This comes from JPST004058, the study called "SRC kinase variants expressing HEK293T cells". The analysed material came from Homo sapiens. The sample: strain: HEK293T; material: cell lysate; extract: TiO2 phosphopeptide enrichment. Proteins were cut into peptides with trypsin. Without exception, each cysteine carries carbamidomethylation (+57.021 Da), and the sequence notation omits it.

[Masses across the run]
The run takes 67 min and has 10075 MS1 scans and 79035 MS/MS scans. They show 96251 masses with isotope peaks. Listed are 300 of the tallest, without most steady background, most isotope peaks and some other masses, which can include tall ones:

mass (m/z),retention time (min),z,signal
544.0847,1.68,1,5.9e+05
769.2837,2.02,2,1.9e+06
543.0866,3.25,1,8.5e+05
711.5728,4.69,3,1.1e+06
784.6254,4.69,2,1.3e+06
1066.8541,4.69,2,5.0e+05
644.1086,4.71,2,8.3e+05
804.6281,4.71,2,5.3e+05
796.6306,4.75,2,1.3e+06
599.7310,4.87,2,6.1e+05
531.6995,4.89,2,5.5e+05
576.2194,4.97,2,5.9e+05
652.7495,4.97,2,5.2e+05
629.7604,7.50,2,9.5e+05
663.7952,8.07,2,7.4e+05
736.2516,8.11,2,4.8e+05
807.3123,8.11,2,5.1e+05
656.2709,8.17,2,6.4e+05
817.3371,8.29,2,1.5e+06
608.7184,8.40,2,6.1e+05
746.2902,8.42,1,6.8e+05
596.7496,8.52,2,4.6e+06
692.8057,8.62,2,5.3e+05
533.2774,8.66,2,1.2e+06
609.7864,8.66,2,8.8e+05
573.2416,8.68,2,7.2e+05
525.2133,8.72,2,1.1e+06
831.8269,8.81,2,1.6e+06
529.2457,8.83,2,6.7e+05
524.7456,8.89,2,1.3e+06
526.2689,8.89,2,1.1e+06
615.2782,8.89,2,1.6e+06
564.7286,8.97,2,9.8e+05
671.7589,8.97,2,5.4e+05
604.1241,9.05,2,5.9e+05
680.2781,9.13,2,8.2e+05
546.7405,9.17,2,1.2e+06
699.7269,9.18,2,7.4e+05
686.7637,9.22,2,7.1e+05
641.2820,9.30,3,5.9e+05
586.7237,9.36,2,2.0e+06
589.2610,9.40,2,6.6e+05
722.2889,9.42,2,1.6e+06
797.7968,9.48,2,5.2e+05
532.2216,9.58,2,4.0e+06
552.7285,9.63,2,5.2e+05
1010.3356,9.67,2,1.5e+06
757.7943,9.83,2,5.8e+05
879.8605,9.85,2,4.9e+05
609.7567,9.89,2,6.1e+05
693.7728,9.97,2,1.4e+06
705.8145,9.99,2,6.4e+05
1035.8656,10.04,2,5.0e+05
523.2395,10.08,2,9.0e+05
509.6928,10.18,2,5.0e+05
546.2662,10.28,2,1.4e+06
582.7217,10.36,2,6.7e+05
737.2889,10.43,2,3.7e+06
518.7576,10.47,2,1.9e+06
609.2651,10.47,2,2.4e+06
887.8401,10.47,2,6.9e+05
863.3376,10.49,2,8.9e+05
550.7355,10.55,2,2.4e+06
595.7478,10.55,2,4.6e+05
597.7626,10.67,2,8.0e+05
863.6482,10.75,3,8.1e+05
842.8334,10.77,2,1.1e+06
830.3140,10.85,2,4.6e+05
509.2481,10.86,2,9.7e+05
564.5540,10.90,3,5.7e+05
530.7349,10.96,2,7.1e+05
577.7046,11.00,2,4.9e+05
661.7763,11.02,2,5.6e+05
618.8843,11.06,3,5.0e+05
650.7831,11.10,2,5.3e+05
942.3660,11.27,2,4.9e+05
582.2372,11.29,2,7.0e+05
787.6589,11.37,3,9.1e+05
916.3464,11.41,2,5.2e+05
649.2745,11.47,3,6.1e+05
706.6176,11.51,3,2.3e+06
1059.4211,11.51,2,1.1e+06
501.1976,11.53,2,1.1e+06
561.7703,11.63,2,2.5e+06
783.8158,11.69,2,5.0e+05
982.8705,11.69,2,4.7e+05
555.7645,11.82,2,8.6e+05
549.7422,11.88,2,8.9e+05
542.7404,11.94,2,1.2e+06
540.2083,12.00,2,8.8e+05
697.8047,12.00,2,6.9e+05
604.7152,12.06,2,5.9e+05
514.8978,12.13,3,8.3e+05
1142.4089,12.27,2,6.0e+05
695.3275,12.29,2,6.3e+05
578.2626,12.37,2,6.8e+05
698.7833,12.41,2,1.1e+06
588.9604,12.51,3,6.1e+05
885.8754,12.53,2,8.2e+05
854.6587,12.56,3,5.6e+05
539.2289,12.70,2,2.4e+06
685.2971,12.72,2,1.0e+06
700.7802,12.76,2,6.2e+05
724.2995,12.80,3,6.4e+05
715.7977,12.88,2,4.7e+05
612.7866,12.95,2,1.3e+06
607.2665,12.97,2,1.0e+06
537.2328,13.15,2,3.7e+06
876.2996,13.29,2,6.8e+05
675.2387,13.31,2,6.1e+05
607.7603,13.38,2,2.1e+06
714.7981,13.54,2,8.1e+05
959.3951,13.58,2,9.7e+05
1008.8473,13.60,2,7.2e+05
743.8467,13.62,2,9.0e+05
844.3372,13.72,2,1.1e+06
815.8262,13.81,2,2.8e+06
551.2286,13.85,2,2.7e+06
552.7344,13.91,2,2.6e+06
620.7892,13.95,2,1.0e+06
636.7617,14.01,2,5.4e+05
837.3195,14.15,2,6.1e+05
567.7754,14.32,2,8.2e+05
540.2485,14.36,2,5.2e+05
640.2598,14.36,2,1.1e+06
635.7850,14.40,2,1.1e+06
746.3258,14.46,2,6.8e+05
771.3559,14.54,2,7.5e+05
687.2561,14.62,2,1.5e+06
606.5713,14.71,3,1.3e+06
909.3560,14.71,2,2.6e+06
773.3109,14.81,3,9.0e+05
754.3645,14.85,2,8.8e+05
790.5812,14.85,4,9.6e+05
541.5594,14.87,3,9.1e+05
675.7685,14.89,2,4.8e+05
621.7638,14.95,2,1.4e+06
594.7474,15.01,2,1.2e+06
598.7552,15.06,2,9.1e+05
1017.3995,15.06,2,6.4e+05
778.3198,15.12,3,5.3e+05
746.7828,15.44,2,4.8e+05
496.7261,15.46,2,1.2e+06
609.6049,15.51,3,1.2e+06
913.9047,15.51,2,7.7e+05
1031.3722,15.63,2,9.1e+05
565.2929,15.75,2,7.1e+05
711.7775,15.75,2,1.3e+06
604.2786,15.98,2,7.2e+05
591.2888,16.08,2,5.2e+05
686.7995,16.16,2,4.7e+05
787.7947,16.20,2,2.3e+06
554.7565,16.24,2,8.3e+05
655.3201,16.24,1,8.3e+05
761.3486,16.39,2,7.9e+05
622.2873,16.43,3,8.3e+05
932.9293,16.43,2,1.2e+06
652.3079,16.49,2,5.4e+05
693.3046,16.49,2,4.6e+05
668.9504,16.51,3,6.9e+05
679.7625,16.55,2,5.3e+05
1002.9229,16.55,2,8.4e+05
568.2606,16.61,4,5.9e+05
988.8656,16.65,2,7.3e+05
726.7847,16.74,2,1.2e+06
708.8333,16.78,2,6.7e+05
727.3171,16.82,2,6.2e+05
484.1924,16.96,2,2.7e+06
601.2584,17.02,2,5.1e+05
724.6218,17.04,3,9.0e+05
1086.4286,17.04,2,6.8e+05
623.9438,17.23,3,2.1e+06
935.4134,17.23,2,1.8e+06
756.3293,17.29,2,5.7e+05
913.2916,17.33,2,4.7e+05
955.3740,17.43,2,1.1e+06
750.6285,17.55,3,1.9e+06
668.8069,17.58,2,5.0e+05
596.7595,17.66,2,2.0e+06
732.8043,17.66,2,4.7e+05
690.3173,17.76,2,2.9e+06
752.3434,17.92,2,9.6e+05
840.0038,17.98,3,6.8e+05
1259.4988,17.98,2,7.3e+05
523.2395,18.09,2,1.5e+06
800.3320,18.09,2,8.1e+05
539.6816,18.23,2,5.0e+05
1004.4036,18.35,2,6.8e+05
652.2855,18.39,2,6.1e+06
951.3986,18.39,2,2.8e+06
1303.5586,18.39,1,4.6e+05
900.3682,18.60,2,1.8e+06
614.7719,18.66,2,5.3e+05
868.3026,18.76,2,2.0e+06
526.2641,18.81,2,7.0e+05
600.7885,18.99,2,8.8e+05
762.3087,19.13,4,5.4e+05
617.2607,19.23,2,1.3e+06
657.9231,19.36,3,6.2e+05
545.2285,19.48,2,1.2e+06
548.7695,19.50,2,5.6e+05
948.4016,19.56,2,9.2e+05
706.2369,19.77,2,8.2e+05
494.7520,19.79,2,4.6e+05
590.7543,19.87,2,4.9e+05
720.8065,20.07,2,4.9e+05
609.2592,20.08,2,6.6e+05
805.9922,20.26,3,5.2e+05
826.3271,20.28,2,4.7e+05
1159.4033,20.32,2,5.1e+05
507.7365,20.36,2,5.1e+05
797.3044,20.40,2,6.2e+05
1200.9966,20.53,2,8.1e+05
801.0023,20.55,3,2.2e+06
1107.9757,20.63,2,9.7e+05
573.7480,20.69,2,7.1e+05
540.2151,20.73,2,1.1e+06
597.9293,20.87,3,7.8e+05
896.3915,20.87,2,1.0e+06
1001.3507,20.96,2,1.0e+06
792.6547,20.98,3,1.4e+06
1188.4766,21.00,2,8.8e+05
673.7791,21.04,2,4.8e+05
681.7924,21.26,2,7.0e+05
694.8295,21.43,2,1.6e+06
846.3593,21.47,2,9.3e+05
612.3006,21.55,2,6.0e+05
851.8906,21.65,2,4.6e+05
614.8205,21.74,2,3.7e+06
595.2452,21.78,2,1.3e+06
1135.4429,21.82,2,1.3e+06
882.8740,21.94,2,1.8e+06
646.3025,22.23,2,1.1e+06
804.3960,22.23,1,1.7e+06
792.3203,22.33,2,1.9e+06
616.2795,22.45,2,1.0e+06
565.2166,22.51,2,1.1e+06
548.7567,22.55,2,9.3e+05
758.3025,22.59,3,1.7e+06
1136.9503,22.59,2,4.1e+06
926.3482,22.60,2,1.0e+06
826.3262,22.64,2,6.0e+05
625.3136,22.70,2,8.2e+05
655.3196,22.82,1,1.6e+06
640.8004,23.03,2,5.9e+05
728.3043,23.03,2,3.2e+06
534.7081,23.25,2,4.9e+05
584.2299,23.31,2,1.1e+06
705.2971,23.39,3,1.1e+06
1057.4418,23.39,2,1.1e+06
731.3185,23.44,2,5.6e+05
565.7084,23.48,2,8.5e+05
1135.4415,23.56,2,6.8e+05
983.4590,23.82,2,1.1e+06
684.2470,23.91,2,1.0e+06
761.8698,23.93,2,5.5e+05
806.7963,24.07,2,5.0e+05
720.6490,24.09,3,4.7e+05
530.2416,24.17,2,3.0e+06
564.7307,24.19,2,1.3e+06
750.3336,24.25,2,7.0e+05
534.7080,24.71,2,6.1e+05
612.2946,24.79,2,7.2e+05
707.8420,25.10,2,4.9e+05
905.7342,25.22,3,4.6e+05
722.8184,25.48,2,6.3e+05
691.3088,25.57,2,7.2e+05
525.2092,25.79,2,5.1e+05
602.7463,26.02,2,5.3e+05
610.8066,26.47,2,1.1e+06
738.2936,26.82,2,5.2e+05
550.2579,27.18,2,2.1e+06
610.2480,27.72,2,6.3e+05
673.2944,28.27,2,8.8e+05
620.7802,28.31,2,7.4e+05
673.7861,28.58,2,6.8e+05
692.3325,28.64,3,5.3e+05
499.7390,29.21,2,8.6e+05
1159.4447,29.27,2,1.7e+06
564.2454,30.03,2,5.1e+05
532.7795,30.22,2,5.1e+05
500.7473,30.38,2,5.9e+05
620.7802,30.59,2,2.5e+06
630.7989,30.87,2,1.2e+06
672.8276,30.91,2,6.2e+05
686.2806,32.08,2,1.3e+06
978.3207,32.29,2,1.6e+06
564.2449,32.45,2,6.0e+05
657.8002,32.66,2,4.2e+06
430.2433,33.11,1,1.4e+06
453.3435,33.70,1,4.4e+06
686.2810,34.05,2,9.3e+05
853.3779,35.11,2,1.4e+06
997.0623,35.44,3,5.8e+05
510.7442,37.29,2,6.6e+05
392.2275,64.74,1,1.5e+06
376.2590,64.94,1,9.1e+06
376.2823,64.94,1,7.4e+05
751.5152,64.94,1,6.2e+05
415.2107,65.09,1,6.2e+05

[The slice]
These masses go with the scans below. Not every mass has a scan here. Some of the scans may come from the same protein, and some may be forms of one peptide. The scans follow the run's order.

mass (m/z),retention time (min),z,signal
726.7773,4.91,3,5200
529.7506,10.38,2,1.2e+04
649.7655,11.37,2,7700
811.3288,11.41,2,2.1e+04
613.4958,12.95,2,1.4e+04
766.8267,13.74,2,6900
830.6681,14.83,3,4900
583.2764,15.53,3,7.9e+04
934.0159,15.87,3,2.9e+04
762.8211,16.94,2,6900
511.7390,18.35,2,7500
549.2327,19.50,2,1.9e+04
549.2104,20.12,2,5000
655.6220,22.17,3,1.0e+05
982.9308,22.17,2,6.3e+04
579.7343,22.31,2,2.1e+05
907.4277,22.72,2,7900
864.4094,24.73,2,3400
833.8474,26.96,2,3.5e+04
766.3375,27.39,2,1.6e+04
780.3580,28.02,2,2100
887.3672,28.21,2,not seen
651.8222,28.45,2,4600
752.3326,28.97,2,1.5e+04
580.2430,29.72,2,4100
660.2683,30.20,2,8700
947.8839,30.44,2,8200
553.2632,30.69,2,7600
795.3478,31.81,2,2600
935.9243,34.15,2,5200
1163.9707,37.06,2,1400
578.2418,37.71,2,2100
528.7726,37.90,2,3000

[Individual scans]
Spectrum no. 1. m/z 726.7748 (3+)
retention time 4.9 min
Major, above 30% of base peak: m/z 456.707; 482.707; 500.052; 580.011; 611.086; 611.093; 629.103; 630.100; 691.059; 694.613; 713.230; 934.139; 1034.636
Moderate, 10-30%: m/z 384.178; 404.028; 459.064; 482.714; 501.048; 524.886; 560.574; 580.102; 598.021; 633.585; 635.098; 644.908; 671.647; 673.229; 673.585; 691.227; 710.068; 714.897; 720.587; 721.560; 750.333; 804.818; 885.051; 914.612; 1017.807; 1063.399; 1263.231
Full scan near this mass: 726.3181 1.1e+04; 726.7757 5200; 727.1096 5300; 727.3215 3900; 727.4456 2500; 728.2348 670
Putative peptide: no reliable match

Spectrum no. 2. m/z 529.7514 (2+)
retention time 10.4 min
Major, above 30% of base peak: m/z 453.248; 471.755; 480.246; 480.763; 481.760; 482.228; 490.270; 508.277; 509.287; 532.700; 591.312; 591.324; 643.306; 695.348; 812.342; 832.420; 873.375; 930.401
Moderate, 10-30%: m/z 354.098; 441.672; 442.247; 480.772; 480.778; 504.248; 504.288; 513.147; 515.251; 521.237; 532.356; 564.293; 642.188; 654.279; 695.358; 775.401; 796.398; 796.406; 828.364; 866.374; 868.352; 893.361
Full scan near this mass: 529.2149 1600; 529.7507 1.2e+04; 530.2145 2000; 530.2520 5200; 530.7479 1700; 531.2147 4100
Putative peptide: KGPST(ph)PYTK (likely); else KGPS(ph)TPYTK (unlikely)
Source protein: SWI/SNF complex subunit SMARCC2 (SMARCC2, Q8TAQ2)
Fragment ions for the first candidate:
y4: 508.277
y7 +PST(ph): 873.375
y8 +G: 930.401
y4-H2O: 490.270
y5-H3PO4: 591.312
y7-H3PO4: 775.401
y8-H3PO4: 832.420
b5-H3PO4: 453.248
p-H3PO4++: 480.763
p-NH3++: 521.237

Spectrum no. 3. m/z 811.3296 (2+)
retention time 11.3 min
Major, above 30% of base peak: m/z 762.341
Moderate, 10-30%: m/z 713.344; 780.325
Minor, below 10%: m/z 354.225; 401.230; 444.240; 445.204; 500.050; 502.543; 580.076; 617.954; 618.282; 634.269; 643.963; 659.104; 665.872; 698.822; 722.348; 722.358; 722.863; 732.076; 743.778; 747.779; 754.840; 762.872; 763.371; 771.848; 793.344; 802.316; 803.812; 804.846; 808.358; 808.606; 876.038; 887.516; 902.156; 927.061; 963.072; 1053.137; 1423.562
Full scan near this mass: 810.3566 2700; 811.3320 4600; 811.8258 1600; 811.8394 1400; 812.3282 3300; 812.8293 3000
Putative peptide: KRS(ph)PS(ph)PS(ph)PTPEAK (possible); else KRS(ph)PS(ph)PSPT(ph)PEAK (unlikely); else KRS(ph)PSPS(ph)PT(ph)PEAK (unlikely)
Source protein: SWI/SNF complex subunit SMARCC2 (SMARCC2, Q8TAQ2), if the peptide is right
Fragment ions for the first candidate:
y4: 444.240
b3-H3PO4: 354.225
b5-H3PO4: 618.282
p-H3PO4++: 762.341
p-H2O++: 802.316

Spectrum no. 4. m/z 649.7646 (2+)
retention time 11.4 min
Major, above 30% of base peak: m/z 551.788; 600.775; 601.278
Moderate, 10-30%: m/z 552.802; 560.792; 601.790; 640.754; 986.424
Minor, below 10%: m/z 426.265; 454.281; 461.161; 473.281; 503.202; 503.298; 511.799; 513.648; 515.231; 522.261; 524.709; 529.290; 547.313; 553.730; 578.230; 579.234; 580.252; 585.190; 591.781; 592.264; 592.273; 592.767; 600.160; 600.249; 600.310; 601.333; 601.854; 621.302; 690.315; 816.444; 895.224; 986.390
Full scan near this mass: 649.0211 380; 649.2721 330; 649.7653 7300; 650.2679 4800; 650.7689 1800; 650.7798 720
Putative peptide: S(ph)KSKS(ph)PS(ph)PLK (possible); else SKS(ph)KS(ph)PS(ph)PLK (unlikely); else S(ph)KS(ph)KSPS(ph)PLK (unlikely)
Source protein: Pre-mRNA cleavage complex 2 protein Pcf11 (PCF11, O94913)
Fragment ions for the first candidate:
y5: 621.302
y4-H3PO4: 426.265
y6-H3PO4: 690.315
y8-NH3: 986.390
b5-H3PO4: 580.252
p-H3PO4++: 600.775
p-H2O++: 640.754
p-H3PO4++ isotope: 601.278

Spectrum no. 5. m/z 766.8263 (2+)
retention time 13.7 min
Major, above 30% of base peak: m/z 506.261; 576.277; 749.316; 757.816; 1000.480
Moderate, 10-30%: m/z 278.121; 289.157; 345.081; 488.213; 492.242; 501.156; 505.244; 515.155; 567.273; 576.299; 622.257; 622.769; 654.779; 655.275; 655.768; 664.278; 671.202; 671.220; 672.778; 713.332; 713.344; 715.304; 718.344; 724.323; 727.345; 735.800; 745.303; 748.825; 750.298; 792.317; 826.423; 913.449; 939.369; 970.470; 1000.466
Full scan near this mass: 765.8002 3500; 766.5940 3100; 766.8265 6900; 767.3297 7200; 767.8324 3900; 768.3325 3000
Putative peptide: STTY(ph)SSLHASENR (confident)
Source protein: Abnormal spindle-like microcephaly-associated protein (ASPM, Q8IZT6)
Fragment ions:
y2 +NR: 289.157
y4 +SE: 505.244
y5 +A: 576.277
y6 +H: 713.332
y7 +L: 826.423
y8 +S: 913.449
y9 +S: 1000.480
y10++ +Y(ph): 622.257
y11++ +T: 672.778
y4-NH3: 488.213
y11-NH3++: 664.278
b4-H2O: 515.155
b8-H2O: 939.369
p-H2O++: 757.816

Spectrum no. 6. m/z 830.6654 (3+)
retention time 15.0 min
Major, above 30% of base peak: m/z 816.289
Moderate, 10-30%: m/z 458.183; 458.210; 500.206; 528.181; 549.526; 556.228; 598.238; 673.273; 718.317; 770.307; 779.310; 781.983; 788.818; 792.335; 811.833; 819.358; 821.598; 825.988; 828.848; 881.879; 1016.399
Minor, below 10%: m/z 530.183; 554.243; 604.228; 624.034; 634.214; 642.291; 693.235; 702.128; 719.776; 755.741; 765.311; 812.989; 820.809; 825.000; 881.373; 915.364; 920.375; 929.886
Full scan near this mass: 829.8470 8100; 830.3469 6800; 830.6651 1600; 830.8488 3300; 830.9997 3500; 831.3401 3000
Putative peptide: THCAATPSSSEDTETVSNSS(ph)EGR (likely); else THCAATPSSSEDTETVSNS(ph)SEGR (unlikely); else THCAATPSSSEDTETVS(ph)NSSEGR (unlikely)
Source protein: Autophagy-related protein 13 (ATG13, O75143)
Fragment ions for the first candidate:
y4: 528.181
y7 +SNS: 816.289
y8 +V: 915.364
y8++: 458.183
y9 +T: 1016.399
b13++: 673.273
b17++: 881.373
y7-H3PO4: 718.317
b11-H2O++: 556.228
b15-H2O++: 779.310
b16-H2O++: 828.848
b18-NH3++: 929.886
p-NH3+++: 825.000
b17++ isotope: 881.879

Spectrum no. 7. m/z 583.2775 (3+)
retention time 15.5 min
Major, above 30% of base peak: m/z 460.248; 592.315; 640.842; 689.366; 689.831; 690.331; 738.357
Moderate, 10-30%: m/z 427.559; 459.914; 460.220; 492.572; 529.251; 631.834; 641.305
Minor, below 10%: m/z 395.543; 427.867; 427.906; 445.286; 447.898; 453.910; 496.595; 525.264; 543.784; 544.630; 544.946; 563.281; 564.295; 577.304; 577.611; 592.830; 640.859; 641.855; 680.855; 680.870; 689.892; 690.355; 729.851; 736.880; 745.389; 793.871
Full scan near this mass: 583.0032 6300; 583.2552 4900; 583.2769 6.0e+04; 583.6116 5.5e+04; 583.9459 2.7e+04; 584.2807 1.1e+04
Putative peptide: GSQPPPAAESQS(ph)SLRR (unlikely); else GSQPPPAAESQSS(ph)LRR (unlikely); else GSQPPPAAES(ph)QSSLRR (unlikely)
Source protein: Band 4.1-like protein 2 (EPB41L2, O43491)
Fragment ions for the first candidate:
y11++: 641.305
y12++ +P: 689.831
y13++ +P: 738.357
y13+++: 492.572
y10-H3PO4++: 543.784
y11-H3PO4++: 592.315
y12-H3PO4++: 640.842
y13-H3PO4++: 689.366
y13-NH3++: 729.851
y14-NH3++: 793.871
p-NH3+++: 577.611
PPPAAE internal: 563.281
y12++ isotope: 690.331

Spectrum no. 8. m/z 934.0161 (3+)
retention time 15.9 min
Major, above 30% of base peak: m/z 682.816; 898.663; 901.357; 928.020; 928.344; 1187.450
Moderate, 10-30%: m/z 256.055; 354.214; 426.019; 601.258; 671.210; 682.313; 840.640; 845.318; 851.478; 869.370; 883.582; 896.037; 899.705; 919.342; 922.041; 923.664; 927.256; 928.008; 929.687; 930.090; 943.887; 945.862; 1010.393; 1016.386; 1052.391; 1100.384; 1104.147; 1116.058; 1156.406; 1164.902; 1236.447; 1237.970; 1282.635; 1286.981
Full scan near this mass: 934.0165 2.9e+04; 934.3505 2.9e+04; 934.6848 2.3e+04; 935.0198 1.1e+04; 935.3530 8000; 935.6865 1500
Putative peptide: NNTAAETEDDES(ph)DGEDRGGGTS(ph)GSLR (unlikely); else NNTAAETEDDES(ph)DGEDRGGGTSGS(ph)LR (unlikely); else NNTAAETEDDESDGEDRGGGTS(ph)GS(ph)LR (unlikely)
Source protein: Nipped-B-like protein (NIPBL, Q6KC79), if the peptide is right
Fragment ions for the first candidate:
y20++: 1100.384
y21++ +E: 1164.902
b6: 601.258
y21-NH3++: 1156.406
b21-H3PO4++: 1052.391
p-H3PO4+++: 901.357
p-H2O+++: 928.008
p-NH3+++: 928.344

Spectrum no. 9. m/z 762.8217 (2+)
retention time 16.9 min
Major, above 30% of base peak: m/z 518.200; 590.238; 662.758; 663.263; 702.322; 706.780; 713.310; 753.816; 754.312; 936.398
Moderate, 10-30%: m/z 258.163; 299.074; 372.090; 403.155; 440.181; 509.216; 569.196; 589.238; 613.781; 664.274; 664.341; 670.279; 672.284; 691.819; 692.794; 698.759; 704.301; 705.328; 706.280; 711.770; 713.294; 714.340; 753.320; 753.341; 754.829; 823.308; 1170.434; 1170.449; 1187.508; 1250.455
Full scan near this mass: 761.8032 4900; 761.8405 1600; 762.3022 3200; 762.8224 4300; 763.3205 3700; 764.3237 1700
Putative peptide: ISHQNY(ph)IAY(ph)QK (confident)
Source protein: Ubiquitin carboxyl-terminal hydrolase 48 (USP48, Q86UV5)
Fragment ions:
y3 +Y(ph)QK: 518.200
y4 +A: 589.238
y5 +I: 702.322
y9++: 662.758
y10++ +S: 706.280
b6: 823.308
b7 +I: 936.398
b9 +AY(ph): 1250.455
y8-NH3: 1170.434
b6-H2O++: 403.155
p-H2O++: 753.816
y9++ isotope: 663.263
p-H2O++ isotope: 754.312

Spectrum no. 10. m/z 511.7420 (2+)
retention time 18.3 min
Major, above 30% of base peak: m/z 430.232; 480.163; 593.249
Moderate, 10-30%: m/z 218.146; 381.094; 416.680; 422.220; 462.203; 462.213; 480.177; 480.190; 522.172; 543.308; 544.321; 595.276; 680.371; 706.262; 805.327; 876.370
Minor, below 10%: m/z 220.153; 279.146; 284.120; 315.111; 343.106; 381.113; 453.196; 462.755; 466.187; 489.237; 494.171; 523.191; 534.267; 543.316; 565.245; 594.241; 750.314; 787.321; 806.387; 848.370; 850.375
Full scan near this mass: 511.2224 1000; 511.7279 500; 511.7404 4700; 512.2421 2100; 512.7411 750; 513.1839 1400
Putative peptide: VY(ph)HLPDAK (confident)
Source protein: DNA repair endonuclease XPF (ERCC4, Q92889)
Fragment ions:
y2 +AK: 218.146
y4 +PD: 430.232
y5 +L: 543.316
y6 +H: 680.371
y7++ +Y(ph): 462.203
b2 +VY(ph): 343.106
b3 +H: 480.163
b4 +L: 593.249
b6 +PD: 805.327
b7 +A: 876.370
y7-H2O++: 453.196
b6-H2O: 787.321
a2: 315.111
a7: 848.370
p-H3PO4++: 462.755
Y(ph)H internal: 381.094

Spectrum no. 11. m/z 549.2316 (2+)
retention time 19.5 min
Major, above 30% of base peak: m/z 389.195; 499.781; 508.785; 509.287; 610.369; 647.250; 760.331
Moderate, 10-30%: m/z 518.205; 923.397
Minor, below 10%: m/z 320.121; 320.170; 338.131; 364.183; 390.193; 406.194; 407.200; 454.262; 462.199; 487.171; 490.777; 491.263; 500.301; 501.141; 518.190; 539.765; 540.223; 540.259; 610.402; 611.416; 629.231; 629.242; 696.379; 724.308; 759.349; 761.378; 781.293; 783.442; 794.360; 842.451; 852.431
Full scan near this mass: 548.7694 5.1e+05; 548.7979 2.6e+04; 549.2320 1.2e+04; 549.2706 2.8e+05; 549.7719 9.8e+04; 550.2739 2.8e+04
Putative peptide: SSYLEY(ph)QK (confident)
Source protein: Structural maintenance of chromosomes protein 2 (SMC2, O95347)
Fragment ions:
y3 +Y(ph)QK: 518.205
y4 +E: 647.250
y5 +L: 760.331
y6 +Y: 923.397
y6++: 462.199
b3 +SSY: 338.131
y4-H2O: 629.231
b3-H2O: 320.121
p-H2O++: 540.223
EY(ph)Q internal: 501.141

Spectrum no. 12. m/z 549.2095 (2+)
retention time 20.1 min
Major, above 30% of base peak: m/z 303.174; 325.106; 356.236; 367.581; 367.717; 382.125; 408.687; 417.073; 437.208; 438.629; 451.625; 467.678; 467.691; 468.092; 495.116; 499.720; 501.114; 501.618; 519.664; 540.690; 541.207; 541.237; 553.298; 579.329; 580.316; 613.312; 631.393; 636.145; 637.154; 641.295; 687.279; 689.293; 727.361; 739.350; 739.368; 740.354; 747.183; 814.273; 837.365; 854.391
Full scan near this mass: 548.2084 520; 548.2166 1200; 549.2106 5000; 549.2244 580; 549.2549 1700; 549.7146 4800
Putative peptide: Y(ph)DCYLQR (confident)
Source protein: F-box only protein 5 (FBXO5, Q9UKT4)
Fragment ions:
y2 +QR: 303.174
y4 +YL: 579.329
y5 +C: 739.350
y6 +D: 854.391
y6-NH3: 837.365
p-NH3++: 540.690

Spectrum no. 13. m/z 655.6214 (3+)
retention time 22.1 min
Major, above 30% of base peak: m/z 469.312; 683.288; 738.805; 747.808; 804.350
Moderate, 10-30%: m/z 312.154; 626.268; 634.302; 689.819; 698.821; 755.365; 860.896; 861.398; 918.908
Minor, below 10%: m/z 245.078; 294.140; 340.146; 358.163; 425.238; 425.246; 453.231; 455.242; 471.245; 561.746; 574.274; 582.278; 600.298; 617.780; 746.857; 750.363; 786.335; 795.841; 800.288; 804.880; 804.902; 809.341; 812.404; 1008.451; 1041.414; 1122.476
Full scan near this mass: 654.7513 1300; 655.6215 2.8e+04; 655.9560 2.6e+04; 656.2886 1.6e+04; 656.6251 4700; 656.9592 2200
Putative peptide: EDILENEDEQNS(ph)PPKK (confident)
Source protein: Sister chromatid cohesion protein PDS5 homolog B (PDS5B, Q9NTI5)
Fragment ions:
y4: 469.312
y6 +NS(ph): 750.363
y9 +DEQ: 1122.476
y9++: 561.746
y10++ +E: 626.268
y11++ +N: 683.288
y12++ +E: 747.808
y13++ +L: 804.350
y14++ +I: 860.896
b2 +ED: 245.078
b3 +I: 358.163
b4 +L: 471.245
b5 +E: 600.298
y7-NH3: 861.398
y8-H3PO4++: 455.242
y11-H3PO4++: 634.302
y12-H3PO4++: 698.821
y12-H2O++: 738.805
y13-H3PO4++: 755.365
y13-NH3++: 795.841
b3-H2O: 340.146
b4-H2O: 453.231
b5-H2O: 582.278

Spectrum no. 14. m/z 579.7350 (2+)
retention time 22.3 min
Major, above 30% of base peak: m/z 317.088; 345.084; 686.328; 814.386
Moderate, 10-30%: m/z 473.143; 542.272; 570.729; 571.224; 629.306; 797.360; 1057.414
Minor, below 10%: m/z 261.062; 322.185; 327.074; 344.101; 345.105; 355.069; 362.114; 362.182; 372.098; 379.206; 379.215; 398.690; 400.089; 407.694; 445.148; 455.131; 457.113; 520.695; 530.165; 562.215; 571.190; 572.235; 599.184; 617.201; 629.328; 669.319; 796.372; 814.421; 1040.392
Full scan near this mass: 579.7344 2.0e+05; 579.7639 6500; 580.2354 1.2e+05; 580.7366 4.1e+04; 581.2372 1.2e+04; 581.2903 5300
Putative peptide: TY(ph)QGSYGFR (confident)
Source protein: Cellular tumor antigen p53 (TP53, P04637)
Fragment ions:
y2 +FR: 322.185
y3 +G: 379.206
y4 +Y: 542.272
y5 +S: 629.306
y6 +G: 686.328
y7 +Q: 814.386
y7++: 407.694
y8 +Y(ph): 1057.414
b2 +TY(ph): 345.084
b3 +Q: 473.143
b4 +G: 530.165
b5 +S: 617.201
y3-NH3: 362.182
y7-H2O: 796.372
y7-NH3: 797.360
y7-H2O++: 398.690
y8-NH3: 1040.392
y8-NH3++: 520.695
b2-H2O: 327.074
b3-H2O: 455.131
b5-H2O: 599.184
a2: 317.088
a3: 445.148
p-H2O++: 570.729
p-NH3++: 571.224
Y(ph)Q-CO internal: 344.101
Y(ph)Q internal: 372.098

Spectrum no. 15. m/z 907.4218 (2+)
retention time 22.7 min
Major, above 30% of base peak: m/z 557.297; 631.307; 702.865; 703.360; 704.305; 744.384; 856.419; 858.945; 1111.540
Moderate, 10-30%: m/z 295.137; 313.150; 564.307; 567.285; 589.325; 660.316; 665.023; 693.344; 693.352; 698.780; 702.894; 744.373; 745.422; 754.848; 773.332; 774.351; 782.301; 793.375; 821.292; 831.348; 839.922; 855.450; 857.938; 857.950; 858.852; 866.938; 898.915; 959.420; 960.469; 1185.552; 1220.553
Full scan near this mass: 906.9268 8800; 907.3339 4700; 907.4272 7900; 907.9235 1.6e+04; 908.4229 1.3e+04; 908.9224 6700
Putative peptide: TSSAFVGKT(ph)PEASPEPK selected as M+1 (possible)
Source protein: 26S proteasome non-ATPase regulatory subunit 1 (PSMD1, Q99460), if the peptide is right
Fragment ions:
y5: 557.297
y11: 1220.553
y12++ +V: 660.316
b9: 959.420
p-H3PO4++: 857.938

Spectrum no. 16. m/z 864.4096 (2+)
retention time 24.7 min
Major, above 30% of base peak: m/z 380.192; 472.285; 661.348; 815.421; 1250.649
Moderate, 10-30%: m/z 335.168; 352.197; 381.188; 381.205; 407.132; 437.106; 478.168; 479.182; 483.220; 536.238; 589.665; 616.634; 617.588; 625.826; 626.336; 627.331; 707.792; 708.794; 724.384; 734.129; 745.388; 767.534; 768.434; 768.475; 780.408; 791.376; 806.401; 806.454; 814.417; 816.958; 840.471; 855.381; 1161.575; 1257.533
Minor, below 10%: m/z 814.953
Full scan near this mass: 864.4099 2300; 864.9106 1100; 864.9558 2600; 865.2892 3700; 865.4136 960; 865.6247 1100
Putative peptide: AS(ph)PAAPADGAAPAQPSIR (probable)
Source protein: Calmodulin-regulated spectrin-associated protein 3 (CAMSAP3, Q9P1Y5)
Fragment ions:
y4: 472.285
y7 +PAQ: 768.434
y13: 1250.649
y13++: 625.826
y14++ +A: 661.348
y16++ +PA: 745.388
b4: 407.132
b5 +A: 478.168
b5-H3PO4: 380.192
p-H3PO4++: 815.421
PADGAA internal: 483.220

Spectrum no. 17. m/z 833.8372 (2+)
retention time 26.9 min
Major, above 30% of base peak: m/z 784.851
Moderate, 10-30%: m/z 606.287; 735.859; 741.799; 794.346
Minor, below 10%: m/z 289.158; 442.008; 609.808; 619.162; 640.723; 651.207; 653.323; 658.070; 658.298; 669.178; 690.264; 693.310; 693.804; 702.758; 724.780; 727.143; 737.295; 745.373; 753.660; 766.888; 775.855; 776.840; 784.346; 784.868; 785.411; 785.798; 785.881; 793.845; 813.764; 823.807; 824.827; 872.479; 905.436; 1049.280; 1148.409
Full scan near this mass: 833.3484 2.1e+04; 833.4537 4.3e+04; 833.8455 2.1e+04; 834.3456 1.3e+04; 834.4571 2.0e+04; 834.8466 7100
Putative peptide: S(ph)PSRSS(ph)WLSTEGGR (unlikely); else SPSRS(ph)S(ph)WLSTEGGR (unlikely); else SPS(ph)RSS(ph)WLSTEGGR (unlikely); else S(ph)PSRS(ph)SWLSTEGGR (unlikely)
Source protein: Rab11 family-interacting protein 5 (RAB11FIP5, Q9BXF6), if the peptide is right
Fragment ions for the first candidate:
y3 +GGR: 289.158
y6 +STE: 606.287
y8 +WL: 905.436
y11++ +RSS(ph): 658.298
b9: 1148.409
p-H3PO4++: 784.851
p-H2O++: 824.827

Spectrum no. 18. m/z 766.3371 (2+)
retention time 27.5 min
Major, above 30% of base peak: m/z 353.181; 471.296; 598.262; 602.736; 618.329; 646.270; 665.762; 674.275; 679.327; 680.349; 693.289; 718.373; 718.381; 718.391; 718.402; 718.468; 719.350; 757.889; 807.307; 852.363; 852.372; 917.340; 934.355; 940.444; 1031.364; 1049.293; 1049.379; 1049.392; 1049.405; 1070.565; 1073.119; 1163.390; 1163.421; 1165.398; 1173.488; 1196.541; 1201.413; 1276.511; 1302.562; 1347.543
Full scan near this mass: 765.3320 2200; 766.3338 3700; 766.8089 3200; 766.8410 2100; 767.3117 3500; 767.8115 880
Putative peptide: ALAINDECY(ph)QVR (probable)
Source protein: Sister chromatid cohesion protein PDS5 homolog B (PDS5B, Q9NTI5)
Fragment ions:
y6: 934.355
y7 +D: 1049.379
y8 +N: 1163.421
y9 +I: 1276.511
y10 +A: 1347.543
y10++: 674.275
y7-H2O: 1031.364
y10-NH3++: 665.762

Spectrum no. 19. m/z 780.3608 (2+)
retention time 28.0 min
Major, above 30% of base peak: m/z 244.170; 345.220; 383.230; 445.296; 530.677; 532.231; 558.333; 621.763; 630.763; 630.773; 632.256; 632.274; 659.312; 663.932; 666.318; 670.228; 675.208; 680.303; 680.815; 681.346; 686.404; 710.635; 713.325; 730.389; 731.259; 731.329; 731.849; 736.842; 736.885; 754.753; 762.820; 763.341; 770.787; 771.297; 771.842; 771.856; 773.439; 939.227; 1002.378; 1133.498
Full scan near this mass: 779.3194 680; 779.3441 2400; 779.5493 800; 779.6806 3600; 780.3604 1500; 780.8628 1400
Putative peptide: SLVEDYS(ph)QNVAVR (likely); else SLVEDY(ph)SQNVAVR (unlikely); else S(ph)LVEDYSQNVAVR (unlikely)
Source protein: DNA mismatch repair protein Msh6 (MSH6, P52701)
Fragment ions for the first candidate:
y3 +AVR: 345.220
y5 +NV: 558.333
y6 +Q: 686.404
y10++: 630.763
y11++ +V: 680.303
y12++ +L: 736.842
b8: 1002.378
y10-H2O++: 621.763
p-NH3++: 771.842

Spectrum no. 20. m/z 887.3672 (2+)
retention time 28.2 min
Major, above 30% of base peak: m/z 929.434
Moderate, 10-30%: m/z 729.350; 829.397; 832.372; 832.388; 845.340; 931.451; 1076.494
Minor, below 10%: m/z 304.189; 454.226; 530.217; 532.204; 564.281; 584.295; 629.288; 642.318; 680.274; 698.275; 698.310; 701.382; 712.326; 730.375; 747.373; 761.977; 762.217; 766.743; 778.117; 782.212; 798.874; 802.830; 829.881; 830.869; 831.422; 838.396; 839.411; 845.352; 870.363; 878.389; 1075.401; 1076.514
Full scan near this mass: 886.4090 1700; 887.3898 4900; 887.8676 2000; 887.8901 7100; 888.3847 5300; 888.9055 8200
Putative peptide: not identified

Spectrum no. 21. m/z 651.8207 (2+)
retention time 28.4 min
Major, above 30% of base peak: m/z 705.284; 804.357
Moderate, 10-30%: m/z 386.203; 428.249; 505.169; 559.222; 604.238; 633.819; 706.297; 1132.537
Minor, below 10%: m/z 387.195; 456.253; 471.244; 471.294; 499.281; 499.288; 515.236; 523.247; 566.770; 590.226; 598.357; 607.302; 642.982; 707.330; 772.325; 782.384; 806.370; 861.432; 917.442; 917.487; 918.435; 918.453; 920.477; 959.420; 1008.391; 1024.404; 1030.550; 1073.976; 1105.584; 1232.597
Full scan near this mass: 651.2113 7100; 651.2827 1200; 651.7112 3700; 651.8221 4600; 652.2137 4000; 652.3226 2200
Putative peptide: AVSQIVTVY(ph)DK (confident)
Source protein: E3 ubiquitin-protein ligase BRE1A (RNF20, Q5VTR2)
Fragment ions:
y3 +Y(ph)DK: 505.169
y4 +V: 604.238
y5 +T: 705.284
y6 +V: 804.357
y7 +I: 917.442
y8++ +Q: 523.247
y9 +S: 1132.537
y9++: 566.770
b4: 386.203
b5 +I: 499.288
b6 +V: 598.357
y10-H2O++: 607.302
a5: 471.294
VSQI internal: 428.249

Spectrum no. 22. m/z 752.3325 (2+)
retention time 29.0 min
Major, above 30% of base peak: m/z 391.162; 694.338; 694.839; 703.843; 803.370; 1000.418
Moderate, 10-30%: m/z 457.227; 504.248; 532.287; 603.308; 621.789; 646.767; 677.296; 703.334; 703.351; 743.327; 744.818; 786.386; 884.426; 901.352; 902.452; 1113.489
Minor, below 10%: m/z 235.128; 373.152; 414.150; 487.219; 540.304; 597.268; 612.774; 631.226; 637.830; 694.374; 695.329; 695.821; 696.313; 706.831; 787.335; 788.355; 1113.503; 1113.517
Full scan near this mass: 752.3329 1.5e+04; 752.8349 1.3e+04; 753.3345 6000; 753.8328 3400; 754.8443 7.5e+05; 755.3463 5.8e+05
Putative peptide: NFELVDSS(ph)PCKK (likely); else NFELVDS(ph)SPCKK (unlikely)
Source protein: Serine/threonine-protein kinase greatwall (MASTL, Q96GX5)
Fragment ions for the first candidate:
y4: 532.287
y7 +DSS(ph): 901.352
y8 +V: 1000.418
y9 +L: 1113.503
b3 +NFE: 391.162
b4 +L: 504.248
b5 +V: 603.308
y7-H3PO4: 803.370
y8-H3PO4: 902.452
y10-H2O++: 612.774
b3-H2O: 373.152
b4-NH3: 487.219
b7-NH3: 788.355
p-H3PO4++: 703.351
p-H2O++: 743.327
ELVD internal: 457.227

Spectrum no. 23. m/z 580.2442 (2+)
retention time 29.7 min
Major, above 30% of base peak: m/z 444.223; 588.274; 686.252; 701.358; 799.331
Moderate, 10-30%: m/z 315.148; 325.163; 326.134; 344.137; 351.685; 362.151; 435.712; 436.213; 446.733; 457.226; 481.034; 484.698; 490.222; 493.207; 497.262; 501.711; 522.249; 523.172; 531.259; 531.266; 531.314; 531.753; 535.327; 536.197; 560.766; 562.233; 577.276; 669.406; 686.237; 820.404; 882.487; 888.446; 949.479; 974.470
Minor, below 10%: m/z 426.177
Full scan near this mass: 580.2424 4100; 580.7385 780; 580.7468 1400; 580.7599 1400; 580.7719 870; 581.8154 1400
Putative peptide: SSWLS(ph)TEGGR (possible); else SSWLST(ph)EGGR (possible)
Source protein: Rab11 family-interacting protein 5 (RAB11FIP5, Q9BXF6)
Fragment ions for the first candidate:
y6: 686.252
y7 +L: 799.331
y8++ +W: 493.207
y6-H3PO4: 588.274
y7-H3PO4: 701.358
y8-H3PO4++: 444.223
y8-NH3++: 484.698
y9-H3PO4: 974.470
p-H3PO4++: 531.259

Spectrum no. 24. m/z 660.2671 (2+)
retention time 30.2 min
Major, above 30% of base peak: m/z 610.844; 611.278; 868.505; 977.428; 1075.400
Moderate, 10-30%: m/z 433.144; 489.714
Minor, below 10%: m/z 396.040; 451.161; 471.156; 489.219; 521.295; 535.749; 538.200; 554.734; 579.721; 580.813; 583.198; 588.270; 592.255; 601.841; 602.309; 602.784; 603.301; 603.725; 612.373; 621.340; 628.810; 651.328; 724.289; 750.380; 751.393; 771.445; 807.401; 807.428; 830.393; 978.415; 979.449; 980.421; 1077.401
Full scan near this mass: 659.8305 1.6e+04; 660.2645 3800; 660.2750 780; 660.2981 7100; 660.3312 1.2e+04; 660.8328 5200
Putative peptide: LMFKTEGPDS(ph)D (confident)
Source protein: Cellular tumor antigen p53 (TP53, P04637)
Fragment ions:
y9: 1075.400
y9++: 538.200
y10++ +M: 603.725
b5: 621.340
b6 +E: 750.380
b7 +G: 807.401
y9-H3PO4: 977.428
y9-H3PO4++: 489.219
y10-H3PO4++: 554.734
p-H3PO4++: 611.278

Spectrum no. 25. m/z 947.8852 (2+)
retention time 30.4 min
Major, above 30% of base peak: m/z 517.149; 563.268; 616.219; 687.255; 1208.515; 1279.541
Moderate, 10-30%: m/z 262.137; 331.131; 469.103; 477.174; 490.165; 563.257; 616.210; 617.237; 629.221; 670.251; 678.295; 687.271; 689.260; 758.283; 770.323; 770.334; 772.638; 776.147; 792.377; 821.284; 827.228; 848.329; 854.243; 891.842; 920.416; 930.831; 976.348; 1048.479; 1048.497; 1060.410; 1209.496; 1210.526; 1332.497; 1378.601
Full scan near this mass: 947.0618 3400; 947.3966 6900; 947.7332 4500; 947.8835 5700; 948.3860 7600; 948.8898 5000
Putative peptide: IY(ph)CVACQELDSDVDK (confident)
Source protein: Protein ZNRD2 (ZNRD2, O60232)
Fragment ions:
y2 +DK: 262.137
y5 +SDV: 563.268
y6 +D: 678.295
y8 +EL: 920.416
y9 +Q: 1048.479
y10 +C: 1208.515
y11 +A: 1279.541
y12 +V: 1378.601
b3 +IY(ph)C: 517.149
b4 +V: 616.219
b5 +A: 687.255
b10: 1332.497

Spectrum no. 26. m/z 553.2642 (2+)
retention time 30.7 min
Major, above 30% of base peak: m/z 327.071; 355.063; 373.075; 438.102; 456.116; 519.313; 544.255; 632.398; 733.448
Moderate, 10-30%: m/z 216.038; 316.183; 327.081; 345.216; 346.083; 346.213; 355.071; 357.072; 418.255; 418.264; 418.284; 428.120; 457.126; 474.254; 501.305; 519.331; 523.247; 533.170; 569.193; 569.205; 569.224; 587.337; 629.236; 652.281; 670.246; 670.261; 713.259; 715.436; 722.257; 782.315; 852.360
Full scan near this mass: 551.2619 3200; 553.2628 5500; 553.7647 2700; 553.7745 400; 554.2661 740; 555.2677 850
Putative peptide: EY(ph)TLTSALK (confident)
Source protein: Nuclear protein AMMECR1 (AMMECR1, Q9Y4X0) (or a close relative)
Fragment ions:
y4: 418.264
y5 +T: 519.313
y6 +L: 632.398
y7 +T: 733.448
b2 +EY(ph): 373.075
y5-H2O: 501.305
y7-H2O: 715.436
b2-H2O: 355.071
b3-H2O: 456.116
b4-H2O: 569.205
b5-H2O: 670.246
p-H2O++: 544.255

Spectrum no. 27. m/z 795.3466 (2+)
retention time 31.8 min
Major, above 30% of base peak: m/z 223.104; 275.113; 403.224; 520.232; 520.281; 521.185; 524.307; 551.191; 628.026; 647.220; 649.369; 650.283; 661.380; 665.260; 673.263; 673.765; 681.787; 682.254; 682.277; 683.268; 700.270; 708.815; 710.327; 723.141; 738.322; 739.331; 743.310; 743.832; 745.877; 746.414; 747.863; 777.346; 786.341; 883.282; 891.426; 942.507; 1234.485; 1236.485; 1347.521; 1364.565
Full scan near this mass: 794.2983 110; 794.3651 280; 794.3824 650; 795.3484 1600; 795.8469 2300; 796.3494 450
Putative peptide: NLQTY(ph)LQEEDTR (probable)
Source protein: Nipped-B-like protein (NIPBL, Q6KC79)
Fragment ions:
y4: 520.232
y6 +QE: 777.346
y9 +TY(ph)L: 1234.485
y10++ +Q: 681.787
y11++ +L: 738.322
b5: 700.270
y10-NH3++: 673.263
b5-H2O: 682.254
p-H2O++: 786.341
y10-NH3++ isotope: 673.765

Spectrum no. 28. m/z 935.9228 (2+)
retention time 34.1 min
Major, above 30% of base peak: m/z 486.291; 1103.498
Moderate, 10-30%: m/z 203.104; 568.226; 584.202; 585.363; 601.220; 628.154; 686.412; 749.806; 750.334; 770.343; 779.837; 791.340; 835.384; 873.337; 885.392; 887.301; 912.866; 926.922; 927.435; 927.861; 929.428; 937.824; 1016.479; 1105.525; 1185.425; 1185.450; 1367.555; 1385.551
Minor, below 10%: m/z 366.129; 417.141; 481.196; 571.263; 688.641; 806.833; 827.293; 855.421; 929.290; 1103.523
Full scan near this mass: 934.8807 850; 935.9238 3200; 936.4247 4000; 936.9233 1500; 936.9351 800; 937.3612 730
Putative peptide: TTYDSSLSSY(ph)TVPLEK (confident)
Source protein: Ataxin-2-like protein (ATXN2L, Q8WWM7)
Fragment ions:
y4: 486.291
y5 +V: 585.363
y6 +T: 686.412
y7 +Y(ph): 929.428
y8 +S: 1016.479
y9 +S: 1103.498
y15++: 885.392
b2 +TT: 203.104
b4 +YD: 481.196
b5 +S: 568.226
b10: 1185.425
b12 +TV: 1385.551
b7-H2O: 750.334
b12-H2O: 1367.555
p-H2O++: 926.922
YDS internal: 366.129

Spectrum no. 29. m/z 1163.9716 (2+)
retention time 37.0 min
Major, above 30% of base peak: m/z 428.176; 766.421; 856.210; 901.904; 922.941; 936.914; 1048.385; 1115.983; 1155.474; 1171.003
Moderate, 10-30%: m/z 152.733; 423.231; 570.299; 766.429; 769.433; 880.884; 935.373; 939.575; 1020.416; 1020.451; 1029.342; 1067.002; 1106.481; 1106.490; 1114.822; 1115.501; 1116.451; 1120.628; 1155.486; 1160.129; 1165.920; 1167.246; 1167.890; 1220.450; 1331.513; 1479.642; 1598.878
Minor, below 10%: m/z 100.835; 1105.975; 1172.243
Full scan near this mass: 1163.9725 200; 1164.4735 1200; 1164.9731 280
Putative peptide: GTEAS(ph)PPQNNSGSSS(ph)PVFTFR (likely); else GTEAS(ph)PPQNNSGSS(ph)SPVFTFR (unlikely)
Source protein: Calmodulin-regulated spectrin-associated protein 3 (CAMSAP3, Q9P1Y5), if the peptide is right
Fragment ions for the first candidate:
y3 +TFR: 423.231
y4 +F: 570.299
y6 +PV: 766.421
y8 +SS(ph): 1020.451
y13: 1479.642
y18++: 1020.416
b12: 1220.450
b5-H3PO4: 428.176
p-NH3++: 1155.474

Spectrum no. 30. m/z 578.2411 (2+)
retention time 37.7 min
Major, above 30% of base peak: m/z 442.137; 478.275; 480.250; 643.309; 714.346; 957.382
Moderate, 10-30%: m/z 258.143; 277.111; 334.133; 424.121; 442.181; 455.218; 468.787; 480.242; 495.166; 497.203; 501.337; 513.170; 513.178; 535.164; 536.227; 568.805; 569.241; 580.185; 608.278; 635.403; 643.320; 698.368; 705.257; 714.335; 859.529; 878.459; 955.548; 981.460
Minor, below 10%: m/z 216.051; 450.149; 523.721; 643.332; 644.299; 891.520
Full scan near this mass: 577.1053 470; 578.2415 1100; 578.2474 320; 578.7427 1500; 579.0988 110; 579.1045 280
Putative peptide: not identified

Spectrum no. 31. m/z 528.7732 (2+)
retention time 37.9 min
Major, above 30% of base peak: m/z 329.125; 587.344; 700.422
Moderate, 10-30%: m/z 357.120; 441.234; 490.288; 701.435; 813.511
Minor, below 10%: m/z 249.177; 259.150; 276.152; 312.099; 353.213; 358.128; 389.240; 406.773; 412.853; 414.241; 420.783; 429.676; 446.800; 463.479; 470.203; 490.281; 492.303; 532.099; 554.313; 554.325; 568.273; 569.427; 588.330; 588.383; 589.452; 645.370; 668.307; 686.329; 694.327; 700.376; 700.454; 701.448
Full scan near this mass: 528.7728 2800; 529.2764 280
Putative peptide: Y(ph)ILPTLEK (confident)
Source protein: Caspase activity and apoptosis inhibitor 1 (CAAP1, Q9H8G2)
Fragment ions:
y2 +EK: 276.152
y3 +L: 389.240
y4 +T: 490.288
y5 +P: 587.344
y6 +L: 700.422
y7 +I: 813.511
b2 +Y(ph)I: 357.120
b3 +L: 470.203
b5 +PT: 668.307
a2: 329.125
PTLE internal: 441.234

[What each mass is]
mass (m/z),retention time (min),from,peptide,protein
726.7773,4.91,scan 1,unlabelled,-
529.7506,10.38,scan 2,KGPST(ph)PYTK (site uncertain),SMARCC2
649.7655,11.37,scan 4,S(ph)KSKS(ph)PS(ph)PLK (site uncertain),PCF11
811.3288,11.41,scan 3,KRS(ph)PS(ph)PS(ph)PTPEAK (only a guess),"SMARCC2, if the peptide is right"
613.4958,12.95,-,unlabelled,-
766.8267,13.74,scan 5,STTY(ph)SSLHASENR,ASPM
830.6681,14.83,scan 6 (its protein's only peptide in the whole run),THCAATPSSSEDTETVSNSS(ph)EGR (site uncertain),ATG13 (rests on one peptide)
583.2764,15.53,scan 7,GSQPPPAAESQS(ph)SLRR (site uncertain),EPB41L2
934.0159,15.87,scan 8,NNTAAETEDDES(ph)DGEDRGGGTS(ph)GSLR (only a guess),"NIPBL, if the peptide is right"
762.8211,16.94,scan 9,ISHQNY(ph)IAY(ph)QK,USP48
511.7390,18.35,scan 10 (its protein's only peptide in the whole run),VY(ph)HLPDAK,ERCC4 (rests on one peptide)
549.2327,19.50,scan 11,SSYLEY(ph)QK,SMC2
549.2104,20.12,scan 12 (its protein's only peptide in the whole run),Y(ph)DCYLQR,FBXO5 (rests on one peptide)
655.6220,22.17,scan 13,EDILENEDEQNS(ph)PPKK,PDS5B
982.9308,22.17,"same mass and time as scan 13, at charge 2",EDILENEDEQNS(ph)PPKK,PDS5B
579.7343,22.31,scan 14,TY(ph)QGSYGFR,TP53
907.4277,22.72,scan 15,TSSAFVGKT(ph)PEASPEPK selected as M+1 (only a guess),"PSMD1, if the peptide is right"
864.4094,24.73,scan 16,AS(ph)PAAPADGAAPAQPSIR,CAMSAP3
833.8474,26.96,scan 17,S(ph)PSRSS(ph)WLSTEGGR (only a guess),"RAB11FIP5, if the peptide is right"
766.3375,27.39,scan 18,ALAINDECY(ph)QVR,PDS5B
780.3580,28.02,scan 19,SLVEDYS(ph)QNVAVR (site uncertain),MSH6
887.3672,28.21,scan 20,unlabelled,-
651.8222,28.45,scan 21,AVSQIVTVY(ph)DK,RNF20
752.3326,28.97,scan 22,NFELVDSS(ph)PCKK (site uncertain),MASTL
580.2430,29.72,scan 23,SSWLS(ph)TEGGR (site uncertain),RAB11FIP5
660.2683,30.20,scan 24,LMFKTEGPDS(ph)D,TP53
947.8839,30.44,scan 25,IY(ph)CVACQELDSDVDK,ZNRD2
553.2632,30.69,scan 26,EY(ph)TLTSALK,AMMECR1 (or a close relative)
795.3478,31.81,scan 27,NLQTY(ph)LQEEDTR,NIPBL
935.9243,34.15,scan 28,TTYDSSLSSY(ph)TVPLEK,ATXN2L
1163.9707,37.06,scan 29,GTEAS(ph)PPQNNSGSSS(ph)PVFTFR (uncertain),"CAMSAP3, if the peptide is right"
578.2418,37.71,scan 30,unlabelled,-
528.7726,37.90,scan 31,Y(ph)ILPTLEK,CAAP1

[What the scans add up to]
- Scans 13 and 18: 2 peptides of Sister chromatid cohesion protein PDS5 homolog B (PDS5B, Q9NTI5). These scans cover residues 908-919 and 1272-1287 of its 1447 residues.
- Scans 14 and 24: 2 peptides of Cellular tumor antigen p53 (TP53, P04637). These scans cover residues 102-110 and 383-393 of its 393 residues.